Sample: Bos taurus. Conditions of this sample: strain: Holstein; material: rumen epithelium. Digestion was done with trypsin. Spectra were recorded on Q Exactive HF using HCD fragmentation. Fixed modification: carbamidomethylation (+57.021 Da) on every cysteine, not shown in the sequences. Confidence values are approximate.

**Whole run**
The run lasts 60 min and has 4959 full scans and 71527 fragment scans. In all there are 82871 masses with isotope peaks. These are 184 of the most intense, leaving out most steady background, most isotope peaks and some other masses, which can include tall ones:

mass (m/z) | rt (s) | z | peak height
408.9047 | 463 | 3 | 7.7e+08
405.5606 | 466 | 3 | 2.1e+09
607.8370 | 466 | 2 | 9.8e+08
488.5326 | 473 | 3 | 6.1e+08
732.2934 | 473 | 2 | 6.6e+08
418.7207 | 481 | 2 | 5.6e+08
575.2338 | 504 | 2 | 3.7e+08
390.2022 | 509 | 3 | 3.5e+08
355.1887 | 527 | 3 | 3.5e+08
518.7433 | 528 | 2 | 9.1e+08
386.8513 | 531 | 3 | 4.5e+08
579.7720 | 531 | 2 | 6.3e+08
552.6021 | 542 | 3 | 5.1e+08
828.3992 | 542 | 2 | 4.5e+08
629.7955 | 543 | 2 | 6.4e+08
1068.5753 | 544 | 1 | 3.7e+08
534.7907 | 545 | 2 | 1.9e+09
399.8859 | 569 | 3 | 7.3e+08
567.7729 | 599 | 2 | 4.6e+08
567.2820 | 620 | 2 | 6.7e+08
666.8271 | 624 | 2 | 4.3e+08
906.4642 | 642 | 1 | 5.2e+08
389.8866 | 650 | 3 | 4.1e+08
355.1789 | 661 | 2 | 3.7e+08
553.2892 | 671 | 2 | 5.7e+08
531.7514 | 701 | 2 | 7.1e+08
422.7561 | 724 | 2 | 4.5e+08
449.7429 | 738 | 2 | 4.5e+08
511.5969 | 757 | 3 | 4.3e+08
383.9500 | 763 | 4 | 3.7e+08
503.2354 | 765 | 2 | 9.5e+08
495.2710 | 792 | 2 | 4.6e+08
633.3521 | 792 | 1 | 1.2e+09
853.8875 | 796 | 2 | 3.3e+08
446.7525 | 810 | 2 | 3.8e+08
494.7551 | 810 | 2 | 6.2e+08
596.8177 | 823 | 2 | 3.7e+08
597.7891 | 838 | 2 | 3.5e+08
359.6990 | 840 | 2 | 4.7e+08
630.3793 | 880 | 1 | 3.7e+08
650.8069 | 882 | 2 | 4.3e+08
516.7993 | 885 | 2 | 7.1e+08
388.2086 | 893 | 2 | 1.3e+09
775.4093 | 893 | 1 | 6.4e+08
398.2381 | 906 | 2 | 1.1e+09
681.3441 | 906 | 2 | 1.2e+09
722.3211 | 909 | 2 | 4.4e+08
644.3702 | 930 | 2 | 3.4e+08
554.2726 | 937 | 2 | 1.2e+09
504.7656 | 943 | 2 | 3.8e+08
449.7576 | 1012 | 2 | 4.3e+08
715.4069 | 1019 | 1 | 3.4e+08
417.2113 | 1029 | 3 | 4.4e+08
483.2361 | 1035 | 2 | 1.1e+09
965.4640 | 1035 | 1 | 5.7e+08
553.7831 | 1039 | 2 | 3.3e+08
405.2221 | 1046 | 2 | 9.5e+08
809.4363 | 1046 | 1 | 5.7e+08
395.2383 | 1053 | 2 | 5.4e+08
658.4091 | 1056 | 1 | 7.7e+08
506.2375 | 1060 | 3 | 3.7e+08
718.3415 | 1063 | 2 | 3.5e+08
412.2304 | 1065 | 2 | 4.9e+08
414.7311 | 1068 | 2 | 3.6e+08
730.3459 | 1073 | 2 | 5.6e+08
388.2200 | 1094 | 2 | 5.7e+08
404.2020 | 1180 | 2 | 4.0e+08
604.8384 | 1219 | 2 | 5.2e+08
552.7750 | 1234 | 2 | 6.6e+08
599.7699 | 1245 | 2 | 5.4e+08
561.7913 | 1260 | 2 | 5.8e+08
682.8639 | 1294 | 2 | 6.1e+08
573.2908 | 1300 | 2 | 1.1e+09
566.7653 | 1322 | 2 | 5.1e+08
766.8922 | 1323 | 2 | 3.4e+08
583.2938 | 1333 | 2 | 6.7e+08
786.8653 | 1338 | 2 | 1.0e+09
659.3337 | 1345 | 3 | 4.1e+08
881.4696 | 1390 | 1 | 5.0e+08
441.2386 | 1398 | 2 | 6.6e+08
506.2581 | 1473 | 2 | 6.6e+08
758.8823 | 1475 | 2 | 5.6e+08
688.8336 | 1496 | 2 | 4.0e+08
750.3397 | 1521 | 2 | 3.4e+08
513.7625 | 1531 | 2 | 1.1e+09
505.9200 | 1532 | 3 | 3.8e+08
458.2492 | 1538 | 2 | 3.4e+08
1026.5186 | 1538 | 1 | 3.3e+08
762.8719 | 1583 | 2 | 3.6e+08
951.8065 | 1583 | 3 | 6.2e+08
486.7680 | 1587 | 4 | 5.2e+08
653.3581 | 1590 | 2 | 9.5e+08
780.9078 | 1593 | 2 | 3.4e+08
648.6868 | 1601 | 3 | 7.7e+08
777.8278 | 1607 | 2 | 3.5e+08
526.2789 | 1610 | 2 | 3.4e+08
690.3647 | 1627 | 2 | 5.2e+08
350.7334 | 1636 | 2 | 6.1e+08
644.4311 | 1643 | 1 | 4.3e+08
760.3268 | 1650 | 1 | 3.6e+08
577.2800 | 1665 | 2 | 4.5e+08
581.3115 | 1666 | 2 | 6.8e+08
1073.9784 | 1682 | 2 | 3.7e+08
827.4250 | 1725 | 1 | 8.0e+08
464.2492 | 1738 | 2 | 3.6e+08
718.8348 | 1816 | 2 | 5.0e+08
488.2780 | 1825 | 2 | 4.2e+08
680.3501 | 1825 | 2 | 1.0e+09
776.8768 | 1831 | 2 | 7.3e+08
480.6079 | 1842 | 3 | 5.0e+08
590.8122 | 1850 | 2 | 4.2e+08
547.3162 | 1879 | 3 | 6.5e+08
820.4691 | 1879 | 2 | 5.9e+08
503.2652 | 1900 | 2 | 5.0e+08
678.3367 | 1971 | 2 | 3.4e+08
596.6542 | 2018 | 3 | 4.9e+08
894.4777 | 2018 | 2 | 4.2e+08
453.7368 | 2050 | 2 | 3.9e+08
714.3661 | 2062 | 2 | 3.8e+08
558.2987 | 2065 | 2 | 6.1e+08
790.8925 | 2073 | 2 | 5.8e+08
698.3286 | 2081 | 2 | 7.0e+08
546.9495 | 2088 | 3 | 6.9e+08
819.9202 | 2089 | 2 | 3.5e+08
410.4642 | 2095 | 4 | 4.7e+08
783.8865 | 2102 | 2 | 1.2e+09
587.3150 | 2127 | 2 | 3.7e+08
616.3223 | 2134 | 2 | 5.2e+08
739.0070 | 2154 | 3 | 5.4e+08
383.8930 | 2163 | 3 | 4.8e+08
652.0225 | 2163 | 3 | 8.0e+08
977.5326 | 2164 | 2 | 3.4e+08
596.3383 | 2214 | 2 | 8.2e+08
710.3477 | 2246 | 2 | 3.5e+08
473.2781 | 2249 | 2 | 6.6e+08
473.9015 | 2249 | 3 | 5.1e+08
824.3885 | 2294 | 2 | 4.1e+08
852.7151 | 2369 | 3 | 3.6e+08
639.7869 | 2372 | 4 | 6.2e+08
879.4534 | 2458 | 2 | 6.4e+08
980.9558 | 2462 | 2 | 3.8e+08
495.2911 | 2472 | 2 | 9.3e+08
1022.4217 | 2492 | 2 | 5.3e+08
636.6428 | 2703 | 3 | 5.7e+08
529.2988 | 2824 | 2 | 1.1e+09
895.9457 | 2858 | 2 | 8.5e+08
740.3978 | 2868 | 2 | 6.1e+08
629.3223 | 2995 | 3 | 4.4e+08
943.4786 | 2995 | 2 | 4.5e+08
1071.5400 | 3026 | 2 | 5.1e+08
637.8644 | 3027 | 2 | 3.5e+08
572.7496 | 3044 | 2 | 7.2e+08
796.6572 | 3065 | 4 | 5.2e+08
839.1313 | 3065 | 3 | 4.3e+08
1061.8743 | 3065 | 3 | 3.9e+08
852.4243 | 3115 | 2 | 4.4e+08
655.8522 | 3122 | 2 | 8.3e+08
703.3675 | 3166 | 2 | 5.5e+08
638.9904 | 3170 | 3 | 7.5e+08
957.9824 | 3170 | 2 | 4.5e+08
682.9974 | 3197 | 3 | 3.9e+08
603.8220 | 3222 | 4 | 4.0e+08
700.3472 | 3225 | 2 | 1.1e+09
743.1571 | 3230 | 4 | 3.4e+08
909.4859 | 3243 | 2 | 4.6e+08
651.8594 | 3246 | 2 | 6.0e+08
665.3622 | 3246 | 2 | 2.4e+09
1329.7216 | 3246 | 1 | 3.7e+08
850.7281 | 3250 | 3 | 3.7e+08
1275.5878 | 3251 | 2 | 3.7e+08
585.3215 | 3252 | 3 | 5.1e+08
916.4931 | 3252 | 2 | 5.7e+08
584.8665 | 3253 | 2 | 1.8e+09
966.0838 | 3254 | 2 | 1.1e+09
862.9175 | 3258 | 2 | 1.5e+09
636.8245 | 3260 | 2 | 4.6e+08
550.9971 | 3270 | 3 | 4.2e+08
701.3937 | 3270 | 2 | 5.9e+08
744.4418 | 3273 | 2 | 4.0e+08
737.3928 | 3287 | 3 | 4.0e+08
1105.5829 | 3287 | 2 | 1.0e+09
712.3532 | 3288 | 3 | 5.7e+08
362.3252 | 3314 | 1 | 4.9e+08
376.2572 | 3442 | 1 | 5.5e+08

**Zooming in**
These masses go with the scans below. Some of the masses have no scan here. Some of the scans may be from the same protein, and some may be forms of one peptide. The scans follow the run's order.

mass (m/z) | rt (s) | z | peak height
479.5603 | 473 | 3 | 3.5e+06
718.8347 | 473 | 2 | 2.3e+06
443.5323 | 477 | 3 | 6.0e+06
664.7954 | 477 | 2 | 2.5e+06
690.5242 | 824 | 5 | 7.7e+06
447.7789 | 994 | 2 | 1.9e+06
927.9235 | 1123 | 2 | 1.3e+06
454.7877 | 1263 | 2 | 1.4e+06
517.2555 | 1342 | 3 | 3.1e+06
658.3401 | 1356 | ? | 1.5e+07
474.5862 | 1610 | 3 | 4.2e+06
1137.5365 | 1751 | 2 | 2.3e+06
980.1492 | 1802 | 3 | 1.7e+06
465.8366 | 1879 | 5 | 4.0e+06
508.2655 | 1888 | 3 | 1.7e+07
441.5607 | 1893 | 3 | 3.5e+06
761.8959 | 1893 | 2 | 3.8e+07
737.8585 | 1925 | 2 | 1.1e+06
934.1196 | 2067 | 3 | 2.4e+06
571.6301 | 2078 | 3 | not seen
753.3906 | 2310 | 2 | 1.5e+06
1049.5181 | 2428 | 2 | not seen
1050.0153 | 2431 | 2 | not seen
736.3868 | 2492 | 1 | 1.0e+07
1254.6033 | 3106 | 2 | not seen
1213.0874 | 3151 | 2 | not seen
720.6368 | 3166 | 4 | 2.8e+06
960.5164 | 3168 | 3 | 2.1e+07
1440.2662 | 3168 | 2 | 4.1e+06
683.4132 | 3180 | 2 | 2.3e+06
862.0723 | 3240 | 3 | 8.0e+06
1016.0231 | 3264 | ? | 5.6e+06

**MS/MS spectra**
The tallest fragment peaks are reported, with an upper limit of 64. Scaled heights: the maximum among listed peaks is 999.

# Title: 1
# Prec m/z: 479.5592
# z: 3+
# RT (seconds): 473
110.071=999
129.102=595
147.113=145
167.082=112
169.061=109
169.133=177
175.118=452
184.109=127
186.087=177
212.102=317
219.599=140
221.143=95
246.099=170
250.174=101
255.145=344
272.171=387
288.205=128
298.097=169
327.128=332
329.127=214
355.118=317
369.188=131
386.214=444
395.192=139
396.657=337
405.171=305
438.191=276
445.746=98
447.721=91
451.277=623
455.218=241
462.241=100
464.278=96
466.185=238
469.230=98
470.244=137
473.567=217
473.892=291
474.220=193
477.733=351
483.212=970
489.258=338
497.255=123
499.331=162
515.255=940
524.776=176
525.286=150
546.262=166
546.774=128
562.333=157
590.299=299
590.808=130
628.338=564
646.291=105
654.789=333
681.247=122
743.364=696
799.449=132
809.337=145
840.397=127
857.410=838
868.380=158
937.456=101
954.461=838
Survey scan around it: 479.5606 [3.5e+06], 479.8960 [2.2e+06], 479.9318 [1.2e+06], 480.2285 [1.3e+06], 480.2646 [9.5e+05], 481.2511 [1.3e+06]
Sequences that fit: {"KGCHPNDIENPR": "99%"}
Fragment ions: imm(H) 110.071, y_1 175.118, internal PN-CO 184.109, internal PN 212.102, y_2-NH3 255.145, y_2 272.171, internal CH 298.097, internal PND 327.128, b_3-NH3 329.127, internal GCH 355.118, y_3-NH3 369.188, y_3 386.214, b_7-NH3^2 396.657, b_7^2 405.171, a_4 455.218, b_4-NH3 466.185, y_8^2 477.733, b_4 483.212, y_4 515.255, y_9^2 546.262, y_5 628.338, y_11^2 654.789, y_6 743.364, b_7 809.337, y_7 857.410, y_8 954.461

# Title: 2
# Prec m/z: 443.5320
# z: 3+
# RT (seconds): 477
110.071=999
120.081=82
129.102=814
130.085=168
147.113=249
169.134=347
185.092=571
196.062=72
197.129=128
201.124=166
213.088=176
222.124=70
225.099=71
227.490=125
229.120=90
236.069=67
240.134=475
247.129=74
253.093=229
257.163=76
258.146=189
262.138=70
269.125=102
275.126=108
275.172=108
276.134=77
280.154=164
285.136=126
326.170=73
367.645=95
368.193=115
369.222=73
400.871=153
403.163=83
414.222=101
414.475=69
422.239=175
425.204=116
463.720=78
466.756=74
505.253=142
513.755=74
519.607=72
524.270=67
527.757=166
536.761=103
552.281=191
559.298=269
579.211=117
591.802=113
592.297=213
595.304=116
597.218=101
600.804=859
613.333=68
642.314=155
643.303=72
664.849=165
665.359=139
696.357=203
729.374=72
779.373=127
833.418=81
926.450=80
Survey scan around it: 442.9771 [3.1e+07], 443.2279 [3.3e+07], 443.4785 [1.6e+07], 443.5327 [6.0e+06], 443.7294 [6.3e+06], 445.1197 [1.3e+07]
Sequences that fit: {"DHGESAHAVYDK": "99%"}
Fragment ions: imm(H) 110.071, y_1-H2O 129.102, y_1-NH3 130.085, y_1 147.113, a_2 225.099, b_2 253.093, y_2 262.138, b_7^2 367.645, b_8^2 403.163, y_3 425.204, y_4 524.270, b_6-H2O 579.211, y_5 595.304, b_6 597.218

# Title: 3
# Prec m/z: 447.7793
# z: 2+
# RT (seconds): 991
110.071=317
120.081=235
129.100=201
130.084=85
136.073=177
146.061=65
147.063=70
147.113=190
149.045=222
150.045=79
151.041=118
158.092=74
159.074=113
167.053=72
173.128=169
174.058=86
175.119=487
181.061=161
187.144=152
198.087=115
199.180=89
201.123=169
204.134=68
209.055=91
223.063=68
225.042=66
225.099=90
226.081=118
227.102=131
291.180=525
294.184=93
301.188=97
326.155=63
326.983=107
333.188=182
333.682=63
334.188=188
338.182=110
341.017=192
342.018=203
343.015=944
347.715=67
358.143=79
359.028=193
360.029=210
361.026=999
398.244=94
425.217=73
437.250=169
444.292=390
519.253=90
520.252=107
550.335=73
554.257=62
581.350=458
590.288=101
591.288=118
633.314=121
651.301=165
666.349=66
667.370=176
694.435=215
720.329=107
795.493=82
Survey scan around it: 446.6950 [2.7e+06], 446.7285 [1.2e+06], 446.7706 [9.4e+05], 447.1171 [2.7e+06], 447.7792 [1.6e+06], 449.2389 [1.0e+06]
Sequences that fit: {"VTIHGVIR": "99%"}
Fragment ions: imm(H) 110.071, y_1-NH3 158.092, a_2 173.128, y_1 175.119, b_2 201.123, y_5^2 291.180, y_7^2 398.244, y_4 444.292, y_5 581.350, y_6 694.435

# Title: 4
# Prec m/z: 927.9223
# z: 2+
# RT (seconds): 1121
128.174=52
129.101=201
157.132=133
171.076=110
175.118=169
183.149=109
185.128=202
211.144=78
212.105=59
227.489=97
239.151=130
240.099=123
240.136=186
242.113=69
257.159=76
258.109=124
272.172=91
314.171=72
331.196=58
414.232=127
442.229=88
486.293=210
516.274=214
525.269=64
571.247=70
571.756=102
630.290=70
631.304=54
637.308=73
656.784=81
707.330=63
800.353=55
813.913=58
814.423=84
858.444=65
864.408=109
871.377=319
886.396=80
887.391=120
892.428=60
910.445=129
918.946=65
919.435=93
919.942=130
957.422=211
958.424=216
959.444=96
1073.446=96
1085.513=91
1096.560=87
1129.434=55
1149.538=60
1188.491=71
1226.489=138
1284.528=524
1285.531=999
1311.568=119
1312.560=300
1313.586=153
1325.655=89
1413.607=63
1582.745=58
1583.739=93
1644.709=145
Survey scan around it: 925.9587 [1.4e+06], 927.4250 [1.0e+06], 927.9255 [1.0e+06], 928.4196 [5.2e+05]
Sequences that fit: {"ALEQKPDDAPYYCQR with an M+1 precursor": "40%", "ALEQKPDDAPYYCQ[+0.9840]R": "20%"}
A deamidated peptide is hard to tell from a heavier isotope of the unmodified one.
Fragment ions (top candidate): a_2 157.132, y_1 175.118, b_2 185.128, b_3 314.171, a_4 414.232, b_4 442.229, y_7 957.422, y_7 13C 958.424, y_10 1284.528, y_10 13C 1285.531

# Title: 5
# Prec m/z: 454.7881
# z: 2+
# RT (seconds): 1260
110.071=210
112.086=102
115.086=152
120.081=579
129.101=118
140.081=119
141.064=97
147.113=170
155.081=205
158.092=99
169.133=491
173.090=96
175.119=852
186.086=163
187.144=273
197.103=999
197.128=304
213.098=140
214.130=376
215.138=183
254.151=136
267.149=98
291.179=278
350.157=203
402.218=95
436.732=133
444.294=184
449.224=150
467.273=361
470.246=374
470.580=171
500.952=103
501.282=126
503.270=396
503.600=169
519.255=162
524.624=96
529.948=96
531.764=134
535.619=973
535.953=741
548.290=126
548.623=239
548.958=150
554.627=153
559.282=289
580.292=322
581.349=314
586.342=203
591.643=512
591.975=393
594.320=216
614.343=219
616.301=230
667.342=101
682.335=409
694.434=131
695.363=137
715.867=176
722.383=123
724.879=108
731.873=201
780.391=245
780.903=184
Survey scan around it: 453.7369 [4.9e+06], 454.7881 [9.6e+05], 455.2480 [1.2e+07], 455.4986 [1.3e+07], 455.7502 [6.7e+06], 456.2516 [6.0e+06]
Sequences that fit: {"ITIHGVIR": "95%"}
Fragment ions: imm(H) 110.071, imm(R-NH3) 112.086, y_1-NH3 158.092, y_1 175.119, a_2 187.144, b_2-H2O 197.128, b_2 215.138, y_5^2 291.179, y_4 444.294, y_5 581.349, y_6 694.434

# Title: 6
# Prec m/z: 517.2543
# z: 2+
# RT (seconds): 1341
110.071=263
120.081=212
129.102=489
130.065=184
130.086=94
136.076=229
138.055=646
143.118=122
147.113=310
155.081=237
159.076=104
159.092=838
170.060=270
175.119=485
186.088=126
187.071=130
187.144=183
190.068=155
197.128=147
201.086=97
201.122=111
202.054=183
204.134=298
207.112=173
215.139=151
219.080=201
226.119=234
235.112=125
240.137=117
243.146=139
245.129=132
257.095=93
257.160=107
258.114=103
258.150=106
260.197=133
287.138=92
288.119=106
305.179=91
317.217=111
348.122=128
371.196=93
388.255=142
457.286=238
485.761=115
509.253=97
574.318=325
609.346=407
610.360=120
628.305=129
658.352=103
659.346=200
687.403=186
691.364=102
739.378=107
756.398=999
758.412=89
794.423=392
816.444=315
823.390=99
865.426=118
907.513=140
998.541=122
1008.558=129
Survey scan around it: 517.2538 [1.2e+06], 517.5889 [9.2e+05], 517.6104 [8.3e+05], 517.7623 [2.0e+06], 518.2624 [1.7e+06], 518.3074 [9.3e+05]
Sequences that fit: unassigned

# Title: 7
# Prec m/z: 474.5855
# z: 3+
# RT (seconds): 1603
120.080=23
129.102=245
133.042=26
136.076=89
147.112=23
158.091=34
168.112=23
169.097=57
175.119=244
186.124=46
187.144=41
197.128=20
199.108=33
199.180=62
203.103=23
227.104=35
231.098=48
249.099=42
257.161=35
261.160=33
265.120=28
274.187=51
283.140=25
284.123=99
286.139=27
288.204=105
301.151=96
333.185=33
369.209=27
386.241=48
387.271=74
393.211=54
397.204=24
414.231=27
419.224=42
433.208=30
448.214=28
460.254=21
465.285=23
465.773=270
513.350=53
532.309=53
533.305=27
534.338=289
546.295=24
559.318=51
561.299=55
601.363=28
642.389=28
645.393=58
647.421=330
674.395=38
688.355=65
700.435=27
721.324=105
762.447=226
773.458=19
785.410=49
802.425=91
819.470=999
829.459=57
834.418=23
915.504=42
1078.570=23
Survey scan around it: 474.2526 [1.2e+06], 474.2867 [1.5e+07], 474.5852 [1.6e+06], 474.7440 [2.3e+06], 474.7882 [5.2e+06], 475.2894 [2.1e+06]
Sequences that fit: {"ITEYLCEPLRK": "90%"}
Fragment ions: y_1-H2O 129.102, imm(C(cam)) 133.042, imm(Y) 136.076, y_1 147.112, a_2 187.144, b_2-H2O 197.128, y_4 513.350, y_5 642.389, y_6 802.425, y_7 915.504, y_8 1078.570
Probably mixed in: KGDIFLVR/2 at m/z 474.29, with y_1 175.119, b_2 186.124, y_2 274.187, b_3 301.151, y_3 387.271, b_4 414.231, y_4 534.338, b_5 561.299, y_5 647.421, y_6 762.447, b_7 773.458, y_7 819.470

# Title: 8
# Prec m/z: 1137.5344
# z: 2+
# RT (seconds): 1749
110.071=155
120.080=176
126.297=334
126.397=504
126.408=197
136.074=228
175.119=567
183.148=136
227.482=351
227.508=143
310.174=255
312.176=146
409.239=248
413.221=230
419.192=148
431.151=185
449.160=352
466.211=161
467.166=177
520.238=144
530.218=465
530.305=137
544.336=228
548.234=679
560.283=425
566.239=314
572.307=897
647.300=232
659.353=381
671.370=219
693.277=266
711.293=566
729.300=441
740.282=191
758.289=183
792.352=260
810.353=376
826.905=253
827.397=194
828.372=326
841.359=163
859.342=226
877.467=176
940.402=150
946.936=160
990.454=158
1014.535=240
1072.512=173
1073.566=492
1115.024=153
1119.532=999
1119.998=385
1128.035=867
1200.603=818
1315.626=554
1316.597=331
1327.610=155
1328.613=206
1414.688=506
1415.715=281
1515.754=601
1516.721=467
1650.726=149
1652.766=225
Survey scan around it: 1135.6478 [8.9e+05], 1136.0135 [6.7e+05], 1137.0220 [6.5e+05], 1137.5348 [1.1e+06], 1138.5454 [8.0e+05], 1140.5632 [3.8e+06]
Sequences that fit: {"ESFQEHTVDGENQIVFTHR with an M+1 precursor": "99%"}
Fragment ions: imm(H) 110.071, imm(F) 120.080, y_1 175.119, y_2 312.176, y_3 413.221, y_4 560.283, y_9^2 572.307, y_5 659.353, b_6-H2O 740.282, y_14^2 826.905, b_7-H2O 841.359, b_7 859.342, b_8-H2O 940.402, y_16-NH3^2 946.936, y_8 1014.535, y_18^2 1072.512, precursor-H2O^2 1128.035, y_10 1200.603, y_11 1315.626, y_12 1414.688, y_13 1515.754

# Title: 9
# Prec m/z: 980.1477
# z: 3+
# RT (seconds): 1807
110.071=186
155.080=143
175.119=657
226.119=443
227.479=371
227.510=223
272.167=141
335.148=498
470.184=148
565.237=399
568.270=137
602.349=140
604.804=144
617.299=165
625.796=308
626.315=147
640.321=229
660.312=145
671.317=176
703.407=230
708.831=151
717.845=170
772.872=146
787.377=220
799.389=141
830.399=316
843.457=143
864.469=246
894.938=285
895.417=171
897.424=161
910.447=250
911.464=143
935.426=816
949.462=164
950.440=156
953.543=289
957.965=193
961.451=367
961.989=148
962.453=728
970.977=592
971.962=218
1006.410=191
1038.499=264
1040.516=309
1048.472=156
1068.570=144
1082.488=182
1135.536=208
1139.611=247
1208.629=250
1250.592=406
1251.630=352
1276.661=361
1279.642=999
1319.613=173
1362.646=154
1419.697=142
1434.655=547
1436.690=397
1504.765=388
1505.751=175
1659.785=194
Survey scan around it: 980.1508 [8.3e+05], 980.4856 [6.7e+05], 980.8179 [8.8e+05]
Sequences that fit: {"LQGAPGPHPANPAAPGAPSPGAQAQLGMGHSP": "60%"}
Fragment ions: imm(H) 110.071, internal GAP 226.119, y_12-H2O^2 568.270, b_13^2 604.804, y_13-NH3^2 617.299, y_13^2 625.796, b_14^2 640.321, y_14-H2O^2 660.312, y_15-H2O^2 708.831, y_15^2 717.845, y_17-H2O^2 772.872, y_18^2 830.399, y_9 897.424, b_11 1040.516, y_12-H2O 1135.536, b_13 1208.629, y_13 1250.592, b_14 1279.642, y_14-H2O 1319.613, y_15 1434.655, b_17 1504.765, y_18 1659.785

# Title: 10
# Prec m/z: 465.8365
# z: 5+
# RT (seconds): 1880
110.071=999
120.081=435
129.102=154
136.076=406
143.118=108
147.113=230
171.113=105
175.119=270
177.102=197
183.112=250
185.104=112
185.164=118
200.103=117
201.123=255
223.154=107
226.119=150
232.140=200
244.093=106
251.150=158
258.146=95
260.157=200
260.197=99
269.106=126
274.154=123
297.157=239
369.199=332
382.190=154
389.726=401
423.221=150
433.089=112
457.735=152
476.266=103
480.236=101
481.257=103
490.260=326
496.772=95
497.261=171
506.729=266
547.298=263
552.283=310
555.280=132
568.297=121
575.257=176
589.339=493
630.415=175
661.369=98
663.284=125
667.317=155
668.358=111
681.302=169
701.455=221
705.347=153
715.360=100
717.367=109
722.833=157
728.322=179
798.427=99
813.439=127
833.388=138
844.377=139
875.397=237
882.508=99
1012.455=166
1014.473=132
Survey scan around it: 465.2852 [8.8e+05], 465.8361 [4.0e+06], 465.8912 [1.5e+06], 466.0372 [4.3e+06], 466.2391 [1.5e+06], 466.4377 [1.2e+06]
Sequences that fit: {"PAQLHIGFQALHHFCAQHGR": "99%"}
Fragment ions: imm(H) 110.071, imm(F) 120.081, internal IG-CO 143.118, internal IG 171.113, y_1 175.119, y_3^2 185.104, internal AQ 200.103, internal LH-CO 223.154, y_2 232.140, internal LH 251.150, b_5^2 274.154, b_3 297.157, y_3 369.199, y_4-NH3 480.236, b_9^2 496.772, y_4 497.261, y_8^2 506.729, b_5 547.298, y_5 568.297, y_9^2 575.257, y_11^2 667.317, b_13-NH3^2 717.367, y_12-NH3^2 722.833, y_6 728.322, y_14^2 833.388, y_7 875.397, y_8 1012.455

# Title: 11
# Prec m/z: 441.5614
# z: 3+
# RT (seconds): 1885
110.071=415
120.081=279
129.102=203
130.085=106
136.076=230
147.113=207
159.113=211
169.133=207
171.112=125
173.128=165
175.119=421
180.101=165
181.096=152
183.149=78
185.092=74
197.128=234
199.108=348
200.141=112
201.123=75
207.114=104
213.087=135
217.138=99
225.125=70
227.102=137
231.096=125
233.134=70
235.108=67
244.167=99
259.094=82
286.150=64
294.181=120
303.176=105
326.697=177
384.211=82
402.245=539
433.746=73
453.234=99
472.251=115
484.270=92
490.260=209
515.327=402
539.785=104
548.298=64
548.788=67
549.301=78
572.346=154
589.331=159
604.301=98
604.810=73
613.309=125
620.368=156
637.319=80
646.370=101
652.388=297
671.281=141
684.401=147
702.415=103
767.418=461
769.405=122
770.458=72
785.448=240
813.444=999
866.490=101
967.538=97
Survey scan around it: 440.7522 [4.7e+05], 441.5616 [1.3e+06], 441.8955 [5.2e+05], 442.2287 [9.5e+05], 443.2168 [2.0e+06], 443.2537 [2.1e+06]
Sequences that fit: {"PEETVDHIVQR": "99%"}
Fragment ions: imm(H) 110.071, internal TV-CO 173.128, y_1 175.119, a_2 199.108, internal TV 201.123, internal ET-H2O 213.087, b_2 227.102, internal ET 231.096, internal EE 259.094, y_2-NH3 286.150, y_2 303.176, y_5^2 326.697, y_6^2 384.211, y_3 402.245, y_7^2 433.746, y_8^2 484.270, y_4 515.327, y_9-H2O^2 539.785, y_9^2 548.788, y_10-H2O^2 604.301, y_10^2 613.309, y_5 652.388, b_6 671.281, y_6 767.418, y_7 866.490, y_8 967.538

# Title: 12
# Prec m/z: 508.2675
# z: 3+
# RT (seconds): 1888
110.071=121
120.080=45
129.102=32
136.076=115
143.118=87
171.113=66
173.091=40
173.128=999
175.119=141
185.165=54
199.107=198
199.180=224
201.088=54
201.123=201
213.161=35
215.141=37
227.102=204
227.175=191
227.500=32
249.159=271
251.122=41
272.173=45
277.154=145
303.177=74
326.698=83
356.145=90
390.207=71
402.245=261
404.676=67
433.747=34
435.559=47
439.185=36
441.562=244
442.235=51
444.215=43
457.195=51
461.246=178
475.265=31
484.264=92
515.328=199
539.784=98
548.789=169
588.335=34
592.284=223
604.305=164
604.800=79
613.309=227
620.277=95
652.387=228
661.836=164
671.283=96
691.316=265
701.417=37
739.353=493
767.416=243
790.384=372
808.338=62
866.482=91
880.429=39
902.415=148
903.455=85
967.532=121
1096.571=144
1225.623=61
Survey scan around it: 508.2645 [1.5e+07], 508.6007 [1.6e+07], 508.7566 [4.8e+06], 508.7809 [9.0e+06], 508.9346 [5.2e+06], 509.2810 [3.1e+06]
Relative to scan 11, the neutral mass is about 200.12 Da heavier. The peaks in common include that scan's y_5^2, y_6, y_7, y_7^2, y_8, y_8^2, y_9^2 and y_10^2.
Sequences that fit: {"SLPEETVDHIVQR": "99%"}
Fragment ions: imm(H) 110.071, a_2 173.128, y_1 175.119, internal IV-CO 185.165, internal PE-CO 199.107, b_2 201.123, internal IV 213.161, internal PE 227.102, y_2 303.177, y_5^2 326.698, internal PEE 356.145, y_3 402.245, y_7^2 433.747, y_11^3 441.562, internal PEET 457.195, y_8-H2O^2 475.265, y_8^2 484.264, y_4 515.328, y_9-H2O^2 539.784, y_9^2 548.789, y_10-H2O^2 604.305, y_10-NH3^2 604.800, y_10^2 613.309, y_5 652.387, y_11^2 661.836, internal PEETVD 671.283, y_6 767.416, y_7 866.482, y_8 967.532, y_9 1096.571, y_10 1225.623

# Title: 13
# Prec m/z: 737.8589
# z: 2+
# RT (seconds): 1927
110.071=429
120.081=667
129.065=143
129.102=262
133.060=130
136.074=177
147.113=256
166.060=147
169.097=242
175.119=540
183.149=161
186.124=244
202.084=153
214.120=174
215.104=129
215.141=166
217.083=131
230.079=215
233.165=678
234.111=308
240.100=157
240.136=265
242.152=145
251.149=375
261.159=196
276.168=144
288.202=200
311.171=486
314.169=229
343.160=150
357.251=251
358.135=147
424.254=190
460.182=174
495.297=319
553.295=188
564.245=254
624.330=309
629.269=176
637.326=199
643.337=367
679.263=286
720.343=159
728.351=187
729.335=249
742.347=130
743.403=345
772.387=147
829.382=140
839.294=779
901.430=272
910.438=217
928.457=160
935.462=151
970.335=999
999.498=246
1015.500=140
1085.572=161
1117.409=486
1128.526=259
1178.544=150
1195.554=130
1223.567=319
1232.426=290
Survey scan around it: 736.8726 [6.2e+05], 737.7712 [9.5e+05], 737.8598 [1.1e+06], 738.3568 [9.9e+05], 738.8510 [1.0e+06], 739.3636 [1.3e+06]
Sequences that fit: no reliable match

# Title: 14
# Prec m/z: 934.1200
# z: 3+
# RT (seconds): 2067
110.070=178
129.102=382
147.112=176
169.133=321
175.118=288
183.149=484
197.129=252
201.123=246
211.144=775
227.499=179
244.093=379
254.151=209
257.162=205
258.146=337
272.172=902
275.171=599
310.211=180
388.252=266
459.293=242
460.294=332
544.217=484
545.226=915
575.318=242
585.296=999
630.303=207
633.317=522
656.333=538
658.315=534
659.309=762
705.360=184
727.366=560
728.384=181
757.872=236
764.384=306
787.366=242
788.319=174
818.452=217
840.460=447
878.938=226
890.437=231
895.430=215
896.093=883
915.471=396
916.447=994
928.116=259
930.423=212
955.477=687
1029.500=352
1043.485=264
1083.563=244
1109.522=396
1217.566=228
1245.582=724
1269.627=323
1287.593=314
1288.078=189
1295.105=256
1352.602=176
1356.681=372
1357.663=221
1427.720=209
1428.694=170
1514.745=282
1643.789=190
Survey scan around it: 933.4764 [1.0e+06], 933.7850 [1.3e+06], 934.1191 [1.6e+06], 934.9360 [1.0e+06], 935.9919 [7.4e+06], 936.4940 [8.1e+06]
Sequences that fit: {"LPVGSQCSVDLESASGEKDLAAPSEPR with an M+1 precursor": "99%"}
Fragment ions: internal PV-CO 169.133, y_1 175.118, a_2 183.149, internal PV 197.129, b_2 211.144, internal PVG 254.151, internal EK 258.146, y_2 272.172, b_3 310.211, y_5 585.296, y_6 656.333, y_14-H2O^2 705.360, y_7 727.366, y_15^2 757.872, y_8 840.460, y_17^2 878.938, y_26^3 896.093, precursor-NH3^3 928.116, y_9 955.477, y_20^2 1029.500, b_10 1043.485, y_10 1083.563, y_21^2 1109.522, y_24^2 1245.582, y_12 1269.627, y_25^2 1295.105, y_13 1356.681, y_14 1427.720, y_15 1514.745, y_16 1643.789

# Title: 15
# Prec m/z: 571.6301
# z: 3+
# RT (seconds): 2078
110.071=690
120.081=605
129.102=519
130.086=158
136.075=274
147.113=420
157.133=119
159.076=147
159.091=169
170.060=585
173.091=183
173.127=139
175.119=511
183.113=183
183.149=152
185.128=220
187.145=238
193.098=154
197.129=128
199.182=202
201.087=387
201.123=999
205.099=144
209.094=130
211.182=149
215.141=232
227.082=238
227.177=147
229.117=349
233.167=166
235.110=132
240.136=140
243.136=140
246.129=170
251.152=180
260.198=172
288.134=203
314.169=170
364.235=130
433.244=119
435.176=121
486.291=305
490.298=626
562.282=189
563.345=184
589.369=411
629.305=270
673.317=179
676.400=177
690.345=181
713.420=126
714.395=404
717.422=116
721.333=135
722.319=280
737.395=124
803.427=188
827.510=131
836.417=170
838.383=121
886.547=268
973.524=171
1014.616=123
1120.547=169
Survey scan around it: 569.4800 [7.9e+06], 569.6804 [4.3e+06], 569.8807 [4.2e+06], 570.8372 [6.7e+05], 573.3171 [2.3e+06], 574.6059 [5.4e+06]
Sequences that fit: {"DLLLHDQCQVTTLR with an M+1 precursor": "99%"}
Fragment ions: imm(H) 110.071, y_1 175.119, a_2 201.123, b_2 229.117, internal LLH 364.235, y_4 490.298, y_5 589.369, y_10^2 629.305, y_6 717.422, y_9 1120.547

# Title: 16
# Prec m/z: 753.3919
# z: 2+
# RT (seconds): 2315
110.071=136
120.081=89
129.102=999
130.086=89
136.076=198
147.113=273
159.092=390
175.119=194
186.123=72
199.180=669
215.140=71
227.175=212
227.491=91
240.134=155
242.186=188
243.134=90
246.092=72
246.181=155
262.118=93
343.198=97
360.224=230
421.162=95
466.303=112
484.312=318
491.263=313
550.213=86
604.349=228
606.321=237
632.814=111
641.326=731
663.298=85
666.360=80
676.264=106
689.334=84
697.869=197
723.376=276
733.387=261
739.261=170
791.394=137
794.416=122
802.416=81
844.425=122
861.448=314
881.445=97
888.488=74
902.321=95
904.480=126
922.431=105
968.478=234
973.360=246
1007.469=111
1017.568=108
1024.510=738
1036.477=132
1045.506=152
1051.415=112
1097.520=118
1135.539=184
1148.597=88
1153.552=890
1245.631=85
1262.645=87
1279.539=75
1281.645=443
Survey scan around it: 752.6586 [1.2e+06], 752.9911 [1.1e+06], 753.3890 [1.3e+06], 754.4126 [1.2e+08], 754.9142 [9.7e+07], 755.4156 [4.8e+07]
Sequences that fit: {"[-17.0265]-QLKEYQELMNVK": "90%"}
Fragment ions: y_1-H2O 129.102, y_1-NH3 130.086, imm(Y) 136.076, y_1 147.113, internal EL-CO 215.140, internal LK 242.186, internal EL 243.134, internal MN 246.092, y_2 246.181, y_3-NH3 343.198, y_3 360.224, y_4 491.263, internal EYQE 550.213, y_5 604.349, y_10-NH3^2 632.814, y_10^2 641.326, y_11^2 697.869, y_6 733.387, y_7-NH3 844.425, y_7 861.448, y_8 1024.510, y_9-H2O 1135.539, y_9 1153.552, y_10 1281.645

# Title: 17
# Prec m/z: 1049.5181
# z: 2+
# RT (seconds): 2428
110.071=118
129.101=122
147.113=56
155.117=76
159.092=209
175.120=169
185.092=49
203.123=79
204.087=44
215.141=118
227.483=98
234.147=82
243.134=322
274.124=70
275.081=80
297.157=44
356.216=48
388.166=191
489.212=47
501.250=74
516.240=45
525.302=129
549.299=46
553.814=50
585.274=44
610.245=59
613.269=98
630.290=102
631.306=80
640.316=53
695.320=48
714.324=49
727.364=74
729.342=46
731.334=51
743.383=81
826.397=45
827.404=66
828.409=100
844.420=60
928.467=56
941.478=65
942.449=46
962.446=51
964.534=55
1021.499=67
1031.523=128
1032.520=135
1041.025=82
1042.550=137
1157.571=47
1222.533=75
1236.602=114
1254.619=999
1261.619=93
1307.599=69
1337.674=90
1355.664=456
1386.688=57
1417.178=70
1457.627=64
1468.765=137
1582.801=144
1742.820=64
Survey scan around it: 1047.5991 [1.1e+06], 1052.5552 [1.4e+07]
Sequences that fit: {"LEICNLTPDTLTSDSYKK": "99%"}
Fragment ions: y_1-H2O 129.101, y_1 147.113, a_2 215.141, b_2 243.134, internal IC 274.124, internal CN 275.081, b_3 356.216, internal ICN 388.166, internal CNLT 489.212, internal ICNL 501.250, b_4 516.240, y_4 525.302, b_5-NH3 613.269, b_5 630.290, y_6 727.364, b_6 743.383, b_7-H2O 826.397, b_7-NH3 827.404, y_7 828.409, b_7 844.420, y_16^2 928.467, b_8 941.478, precursor-NH3^2 1041.025, y_9 1042.550, b_10 1157.571, y_11-H2O 1236.602, y_11 1254.619, y_12-H2O 1337.674, y_12 1355.664, y_13 1468.765, y_14 1582.801, y_15 1742.820

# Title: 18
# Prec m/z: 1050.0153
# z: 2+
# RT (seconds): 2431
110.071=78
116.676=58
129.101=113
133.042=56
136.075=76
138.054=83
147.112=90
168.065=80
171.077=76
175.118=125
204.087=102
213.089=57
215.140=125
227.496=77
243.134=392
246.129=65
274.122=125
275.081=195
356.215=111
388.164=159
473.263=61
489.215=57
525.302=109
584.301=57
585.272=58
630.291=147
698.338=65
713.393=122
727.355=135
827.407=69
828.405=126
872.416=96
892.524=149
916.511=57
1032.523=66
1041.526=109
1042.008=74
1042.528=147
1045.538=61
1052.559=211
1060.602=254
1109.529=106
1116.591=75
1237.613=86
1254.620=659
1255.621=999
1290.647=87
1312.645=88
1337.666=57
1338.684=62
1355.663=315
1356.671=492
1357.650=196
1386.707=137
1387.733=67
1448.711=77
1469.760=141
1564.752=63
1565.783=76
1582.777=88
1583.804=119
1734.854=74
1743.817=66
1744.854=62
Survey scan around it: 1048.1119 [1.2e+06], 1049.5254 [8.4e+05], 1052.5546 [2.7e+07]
Sequences that fit: {"LEICNLTPDTLTSDSYKK with an M+1 precursor": "55%", "LEICN[+0.9840]LTPDTLTSDSYKK": "20%"}
A deamidated peptide is hard to tell from a heavier isotope of the unmodified one.
Fragment ions (top candidate): y_1-H2O 129.101, imm(C(cam)) 133.042, imm(Y) 136.075, y_1 147.112, a_2 215.140, b_2 243.134, b_3 356.215, internal ICN 388.164, y_4 525.302, b_5 630.291, y_6 727.355, b_7-NH3 827.407, y_7 828.405, y_9 1042.528, y_11-NH3 1237.613, y_11 1254.620, y_11 13C 1255.621, y_12-H2O 1337.666, y_12 1355.663, y_12 13C 1356.671, y_14-H2O 1564.752, y_14-NH3 1565.783, y_14 1582.777

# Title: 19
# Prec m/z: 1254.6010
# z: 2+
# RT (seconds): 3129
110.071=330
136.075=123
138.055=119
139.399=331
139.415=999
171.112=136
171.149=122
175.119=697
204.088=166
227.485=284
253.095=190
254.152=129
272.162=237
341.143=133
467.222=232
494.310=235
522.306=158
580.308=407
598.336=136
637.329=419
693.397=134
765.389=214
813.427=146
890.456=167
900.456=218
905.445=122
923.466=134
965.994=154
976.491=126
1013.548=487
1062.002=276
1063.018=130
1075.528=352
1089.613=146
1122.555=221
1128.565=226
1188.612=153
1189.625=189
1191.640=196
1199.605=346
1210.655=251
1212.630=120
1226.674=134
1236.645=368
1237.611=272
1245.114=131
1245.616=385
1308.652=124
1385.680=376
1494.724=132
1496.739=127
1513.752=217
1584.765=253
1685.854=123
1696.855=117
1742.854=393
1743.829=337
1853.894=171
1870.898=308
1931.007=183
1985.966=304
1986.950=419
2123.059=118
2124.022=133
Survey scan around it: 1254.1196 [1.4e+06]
Sequences that fit: {"AVTLHDQGTAQWADLSSQFYLR with an M+1 precursor": "90%"}
Fragment ions: imm(H) 110.071, imm(Y) 136.075, b_2 171.112, y_1 175.119, internal HD 253.095, b_3-H2O 254.152, b_3 272.162, internal TLHD 467.222, a_5 494.310, b_5 522.306, y_4 598.336, b_6 637.329, b_7 765.389, y_6 813.427, y_7 900.456, b_9-H2O 905.445, b_9 923.466, b_10-H2O 976.491, y_8 1013.548, y_18^2 1062.002, b_11 1122.555, y_9 1128.565, y_10 1199.605, precursor-H2O^2 1245.114, precursor-NH3^2 1245.616, b_12 1308.652, y_11 1385.680, b_14 1494.724, y_12-NH3 1496.739, y_12 1513.752, y_13 1584.765, y_14 1685.854, y_15 1742.854, y_16-NH3 1853.894, y_16 1870.898, y_17 1985.966

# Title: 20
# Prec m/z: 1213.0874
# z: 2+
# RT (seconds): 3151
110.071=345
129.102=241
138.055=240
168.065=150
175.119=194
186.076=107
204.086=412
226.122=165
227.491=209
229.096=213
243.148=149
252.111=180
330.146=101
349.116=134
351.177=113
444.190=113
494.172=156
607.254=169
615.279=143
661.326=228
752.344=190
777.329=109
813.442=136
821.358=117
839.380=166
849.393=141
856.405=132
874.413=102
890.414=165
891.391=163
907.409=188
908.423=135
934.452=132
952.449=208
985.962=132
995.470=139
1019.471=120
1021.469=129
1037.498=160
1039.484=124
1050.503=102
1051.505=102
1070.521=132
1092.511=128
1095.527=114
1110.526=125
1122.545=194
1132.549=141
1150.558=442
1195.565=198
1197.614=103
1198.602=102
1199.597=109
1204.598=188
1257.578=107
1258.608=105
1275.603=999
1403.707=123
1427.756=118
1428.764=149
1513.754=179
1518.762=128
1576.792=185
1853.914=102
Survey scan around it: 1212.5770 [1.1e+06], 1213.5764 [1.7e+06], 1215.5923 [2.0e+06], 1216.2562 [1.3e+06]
Sequences that fit: {"KNPMTNYSTIPTAVMDHSISAF": "90%"}
Fragment ions: imm(H) 110.071, b_2-NH3 226.122, b_2 243.148, internal PMT 330.146, internal NPMT 444.190, internal PMTNY 607.254, internal PTAVMD 615.279, y_6 661.326, b_7 849.393, b_16-NH3^2 874.413, y_8 907.409, b_18-H2O^2 985.962, b_9-H2O 1019.471, b_19^2 1051.505, b_10-H2O 1132.549, b_10 1150.558, y_12-H2O 1257.578, y_12 1275.603, b_14 1518.762, y_15 1576.792

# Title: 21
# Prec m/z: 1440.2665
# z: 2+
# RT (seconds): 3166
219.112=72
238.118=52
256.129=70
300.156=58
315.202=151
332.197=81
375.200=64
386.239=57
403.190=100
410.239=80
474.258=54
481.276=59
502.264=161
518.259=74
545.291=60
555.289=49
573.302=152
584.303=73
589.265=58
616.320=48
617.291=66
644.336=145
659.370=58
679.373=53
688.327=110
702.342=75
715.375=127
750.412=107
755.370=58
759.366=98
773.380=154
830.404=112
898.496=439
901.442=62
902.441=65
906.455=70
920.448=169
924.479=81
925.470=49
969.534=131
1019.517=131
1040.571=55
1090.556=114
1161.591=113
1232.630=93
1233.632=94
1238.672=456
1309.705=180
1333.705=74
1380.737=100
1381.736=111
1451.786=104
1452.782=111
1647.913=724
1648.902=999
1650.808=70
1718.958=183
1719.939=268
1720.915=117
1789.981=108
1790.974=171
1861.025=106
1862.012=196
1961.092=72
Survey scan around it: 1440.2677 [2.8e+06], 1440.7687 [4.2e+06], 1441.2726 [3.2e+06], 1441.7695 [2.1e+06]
Sequences that fit: {"AFLADPSAFVAAAPVAAAPTAAPAATTAAPAK": "99%"}
Fragment ions: b_2 219.112, internal PSA-H2O 238.118, internal PSA 256.129, internal LAD 300.156, y_3 315.202, b_3 332.197, y_4 386.239, internal PVAAA 410.239, internal PSAFV 502.264, b_5 518.259, internal PSAFVA 573.302, y_7 659.370, b_7 702.342, b_8-H2O 755.370, b_8 773.380, y_10 898.496, b_9-H2O 902.441, b_9 920.448, y_11 969.534, b_10 1019.517, y_12 1040.571, b_11 1090.556, b_12 1161.591, b_13 1232.630, b_13 13C 1233.632, y_14 1238.672, y_15 1309.705, y_16 1380.737, y_16 13C 1381.736, y_17 1451.786, y_17 13C 1452.782, y_19 1647.913, b_19-H2O 1720.915, y_21 1789.981, y_21 13C 1790.974, y_22 1861.025

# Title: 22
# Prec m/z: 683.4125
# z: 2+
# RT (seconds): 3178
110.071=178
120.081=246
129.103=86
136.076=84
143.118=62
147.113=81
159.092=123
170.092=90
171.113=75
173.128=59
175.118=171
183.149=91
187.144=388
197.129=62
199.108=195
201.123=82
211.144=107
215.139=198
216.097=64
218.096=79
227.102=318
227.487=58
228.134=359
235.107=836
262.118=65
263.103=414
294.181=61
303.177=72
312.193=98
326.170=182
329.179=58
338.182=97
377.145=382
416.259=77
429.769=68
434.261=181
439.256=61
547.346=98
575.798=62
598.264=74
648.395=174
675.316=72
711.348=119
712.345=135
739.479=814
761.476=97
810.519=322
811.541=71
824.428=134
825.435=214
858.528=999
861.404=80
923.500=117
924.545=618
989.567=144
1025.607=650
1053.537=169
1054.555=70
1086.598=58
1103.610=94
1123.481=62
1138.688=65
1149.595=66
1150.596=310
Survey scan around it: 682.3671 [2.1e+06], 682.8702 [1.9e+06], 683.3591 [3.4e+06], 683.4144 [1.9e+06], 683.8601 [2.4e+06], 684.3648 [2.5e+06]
Sequences that fit: {"GGLLTNAPLLLGAR": "99%"}
Fragment ions: y_1 175.118, b_3 228.134, y_3 303.177, internal LTN 329.179, y_4 416.259, y_7 739.479, y_8 810.519, y_9 924.545, y_10 1025.607, y_11 1138.688

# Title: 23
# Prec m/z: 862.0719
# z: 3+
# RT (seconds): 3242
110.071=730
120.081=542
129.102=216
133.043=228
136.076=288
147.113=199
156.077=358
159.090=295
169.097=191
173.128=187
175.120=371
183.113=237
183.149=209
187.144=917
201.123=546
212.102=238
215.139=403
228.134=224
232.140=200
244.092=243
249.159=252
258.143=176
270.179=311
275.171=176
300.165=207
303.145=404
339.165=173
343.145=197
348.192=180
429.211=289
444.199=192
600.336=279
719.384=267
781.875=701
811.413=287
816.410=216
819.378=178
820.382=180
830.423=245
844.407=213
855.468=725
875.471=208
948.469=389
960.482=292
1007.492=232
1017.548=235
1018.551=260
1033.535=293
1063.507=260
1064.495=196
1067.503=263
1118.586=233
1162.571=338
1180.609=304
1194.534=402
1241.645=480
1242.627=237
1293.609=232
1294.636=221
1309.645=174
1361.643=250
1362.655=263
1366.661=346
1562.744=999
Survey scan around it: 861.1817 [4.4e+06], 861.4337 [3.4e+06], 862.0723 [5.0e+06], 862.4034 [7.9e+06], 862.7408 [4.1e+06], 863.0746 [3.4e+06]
Sequences that fit: {"NPMTNYSTIPTAVMDHSISAFMR": "90%"}
Fragment ions: imm(H) 110.071, imm(F) 120.081, imm(Y) 136.076, y_1 175.120, b_2 212.102, b_3 343.145, b_4 444.199, y_14^2 781.875, y_7 811.413, y_8 948.469, y_9 1063.507, y_10 1194.534, y_11 1293.609, y_14 1562.744
Probably mixed in: EVQGFESATFLGYFK/2 at m/z 861.92, with y_1 147.113, y_7 875.471, y_9 1033.535, y_10 1162.571, y_11 1309.645, y_12 1366.661

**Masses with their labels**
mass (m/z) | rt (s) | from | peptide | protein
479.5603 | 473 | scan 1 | KGCHPNDIENPR | ITGB1
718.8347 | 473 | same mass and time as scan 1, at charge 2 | KGCHPNDIENPR | ITGB1
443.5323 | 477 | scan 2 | DHGESAHAVYDK | TNC
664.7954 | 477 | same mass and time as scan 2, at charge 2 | DHGESAHAVYDK | TNC
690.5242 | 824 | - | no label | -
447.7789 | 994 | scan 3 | VTIHGVIR | TNC
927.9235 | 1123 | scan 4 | ALEQKPDDAPYYCQR with an M+1 precursor (only a guess) | SUGT1, if the peptide is right
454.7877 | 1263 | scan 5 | ITIHGVIR | TNC
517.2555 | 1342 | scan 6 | no label | -
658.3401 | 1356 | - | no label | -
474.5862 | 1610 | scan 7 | ITEYLCEPLRK | AP2B1
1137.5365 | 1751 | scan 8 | ESFQEHTVDGENQIVFTHR with an M+1 precursor | TNC
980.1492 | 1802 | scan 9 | LQGAPGPHPANPAAPGAPSPGAQAQLGMGHSP (uncertain) | MRPS2, if the peptide is right
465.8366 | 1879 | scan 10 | PAQLHIGFQALHHFCAQHGR | UBA1
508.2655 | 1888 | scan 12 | SLPEETVDHIVQR | SULT1A1
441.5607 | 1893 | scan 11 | PEETVDHIVQR | SULT1A1
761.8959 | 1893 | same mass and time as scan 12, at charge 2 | SLPEETVDHIVQR | SULT1A1
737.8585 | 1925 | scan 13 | no label | -
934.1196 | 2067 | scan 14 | LPVGSQCSVDLESASGEKDLAAPSEPR with an M+1 precursor | TNC
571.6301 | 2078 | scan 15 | DLLLHDQCQVTTLR with an M+1 precursor | NLRX1
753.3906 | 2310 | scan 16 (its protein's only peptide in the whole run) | [-17.0265]-QLKEYQELMNVK | KRT84 (or a close relative) (rests on one peptide)
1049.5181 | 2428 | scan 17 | LEICNLTPDTLTSDSYKK | CAPN2
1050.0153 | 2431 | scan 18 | LEICNLTPDTLTSDSYKK with an M+1 precursor (uncertain) | CAPN2, if the peptide is right
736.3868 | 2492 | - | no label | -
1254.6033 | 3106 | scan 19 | AVTLHDQGTAQWADLSSQFYLR with an M+1 precursor | UBA1
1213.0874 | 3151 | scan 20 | KNPMTNYSTIPTAVMDHSISAF | SULT1A1
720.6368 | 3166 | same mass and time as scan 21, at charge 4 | AFLADPSAFVAAAPVAAAPTAAPAATTAAPAK | a variant or close relative of RPLP0
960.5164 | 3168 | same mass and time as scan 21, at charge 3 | AFLADPSAFVAAAPVAAAPTAAPAATTAAPAK | a variant or close relative of RPLP0
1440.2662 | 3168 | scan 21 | AFLADPSAFVAAAPVAAAPTAAPAATTAAPAK | a variant or close relative of RPLP0
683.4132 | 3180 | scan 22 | GGLLTNAPLLLGAR | MRPS2
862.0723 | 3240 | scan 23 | NPMTNYSTIPTAVMDHSISAFMR | SULT1A1
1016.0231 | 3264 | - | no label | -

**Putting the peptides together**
- Scans 2, 3, 5, 8 and 14: 5 peptides of Tenascin (TNC, F1MRZ6). These scans cover residues 58-103, 1142-1149, 1415-1422 and 2261-2272 of its 2384 residues.
- Scans 10 and 19: 2 peptides of Ubiquitin-like modifier-activating enzyme 1 (UBA1, A3KMV5). These scans cover residues 98-119 and 326-345 of its 1058 residues.
- Scans 11, 12, 20 and 23: 4 peptides of Sulfotransferase 1A1 (SULT1A1, P50227). These scans cover residues 214-226 and 234-257 of its 295 residues.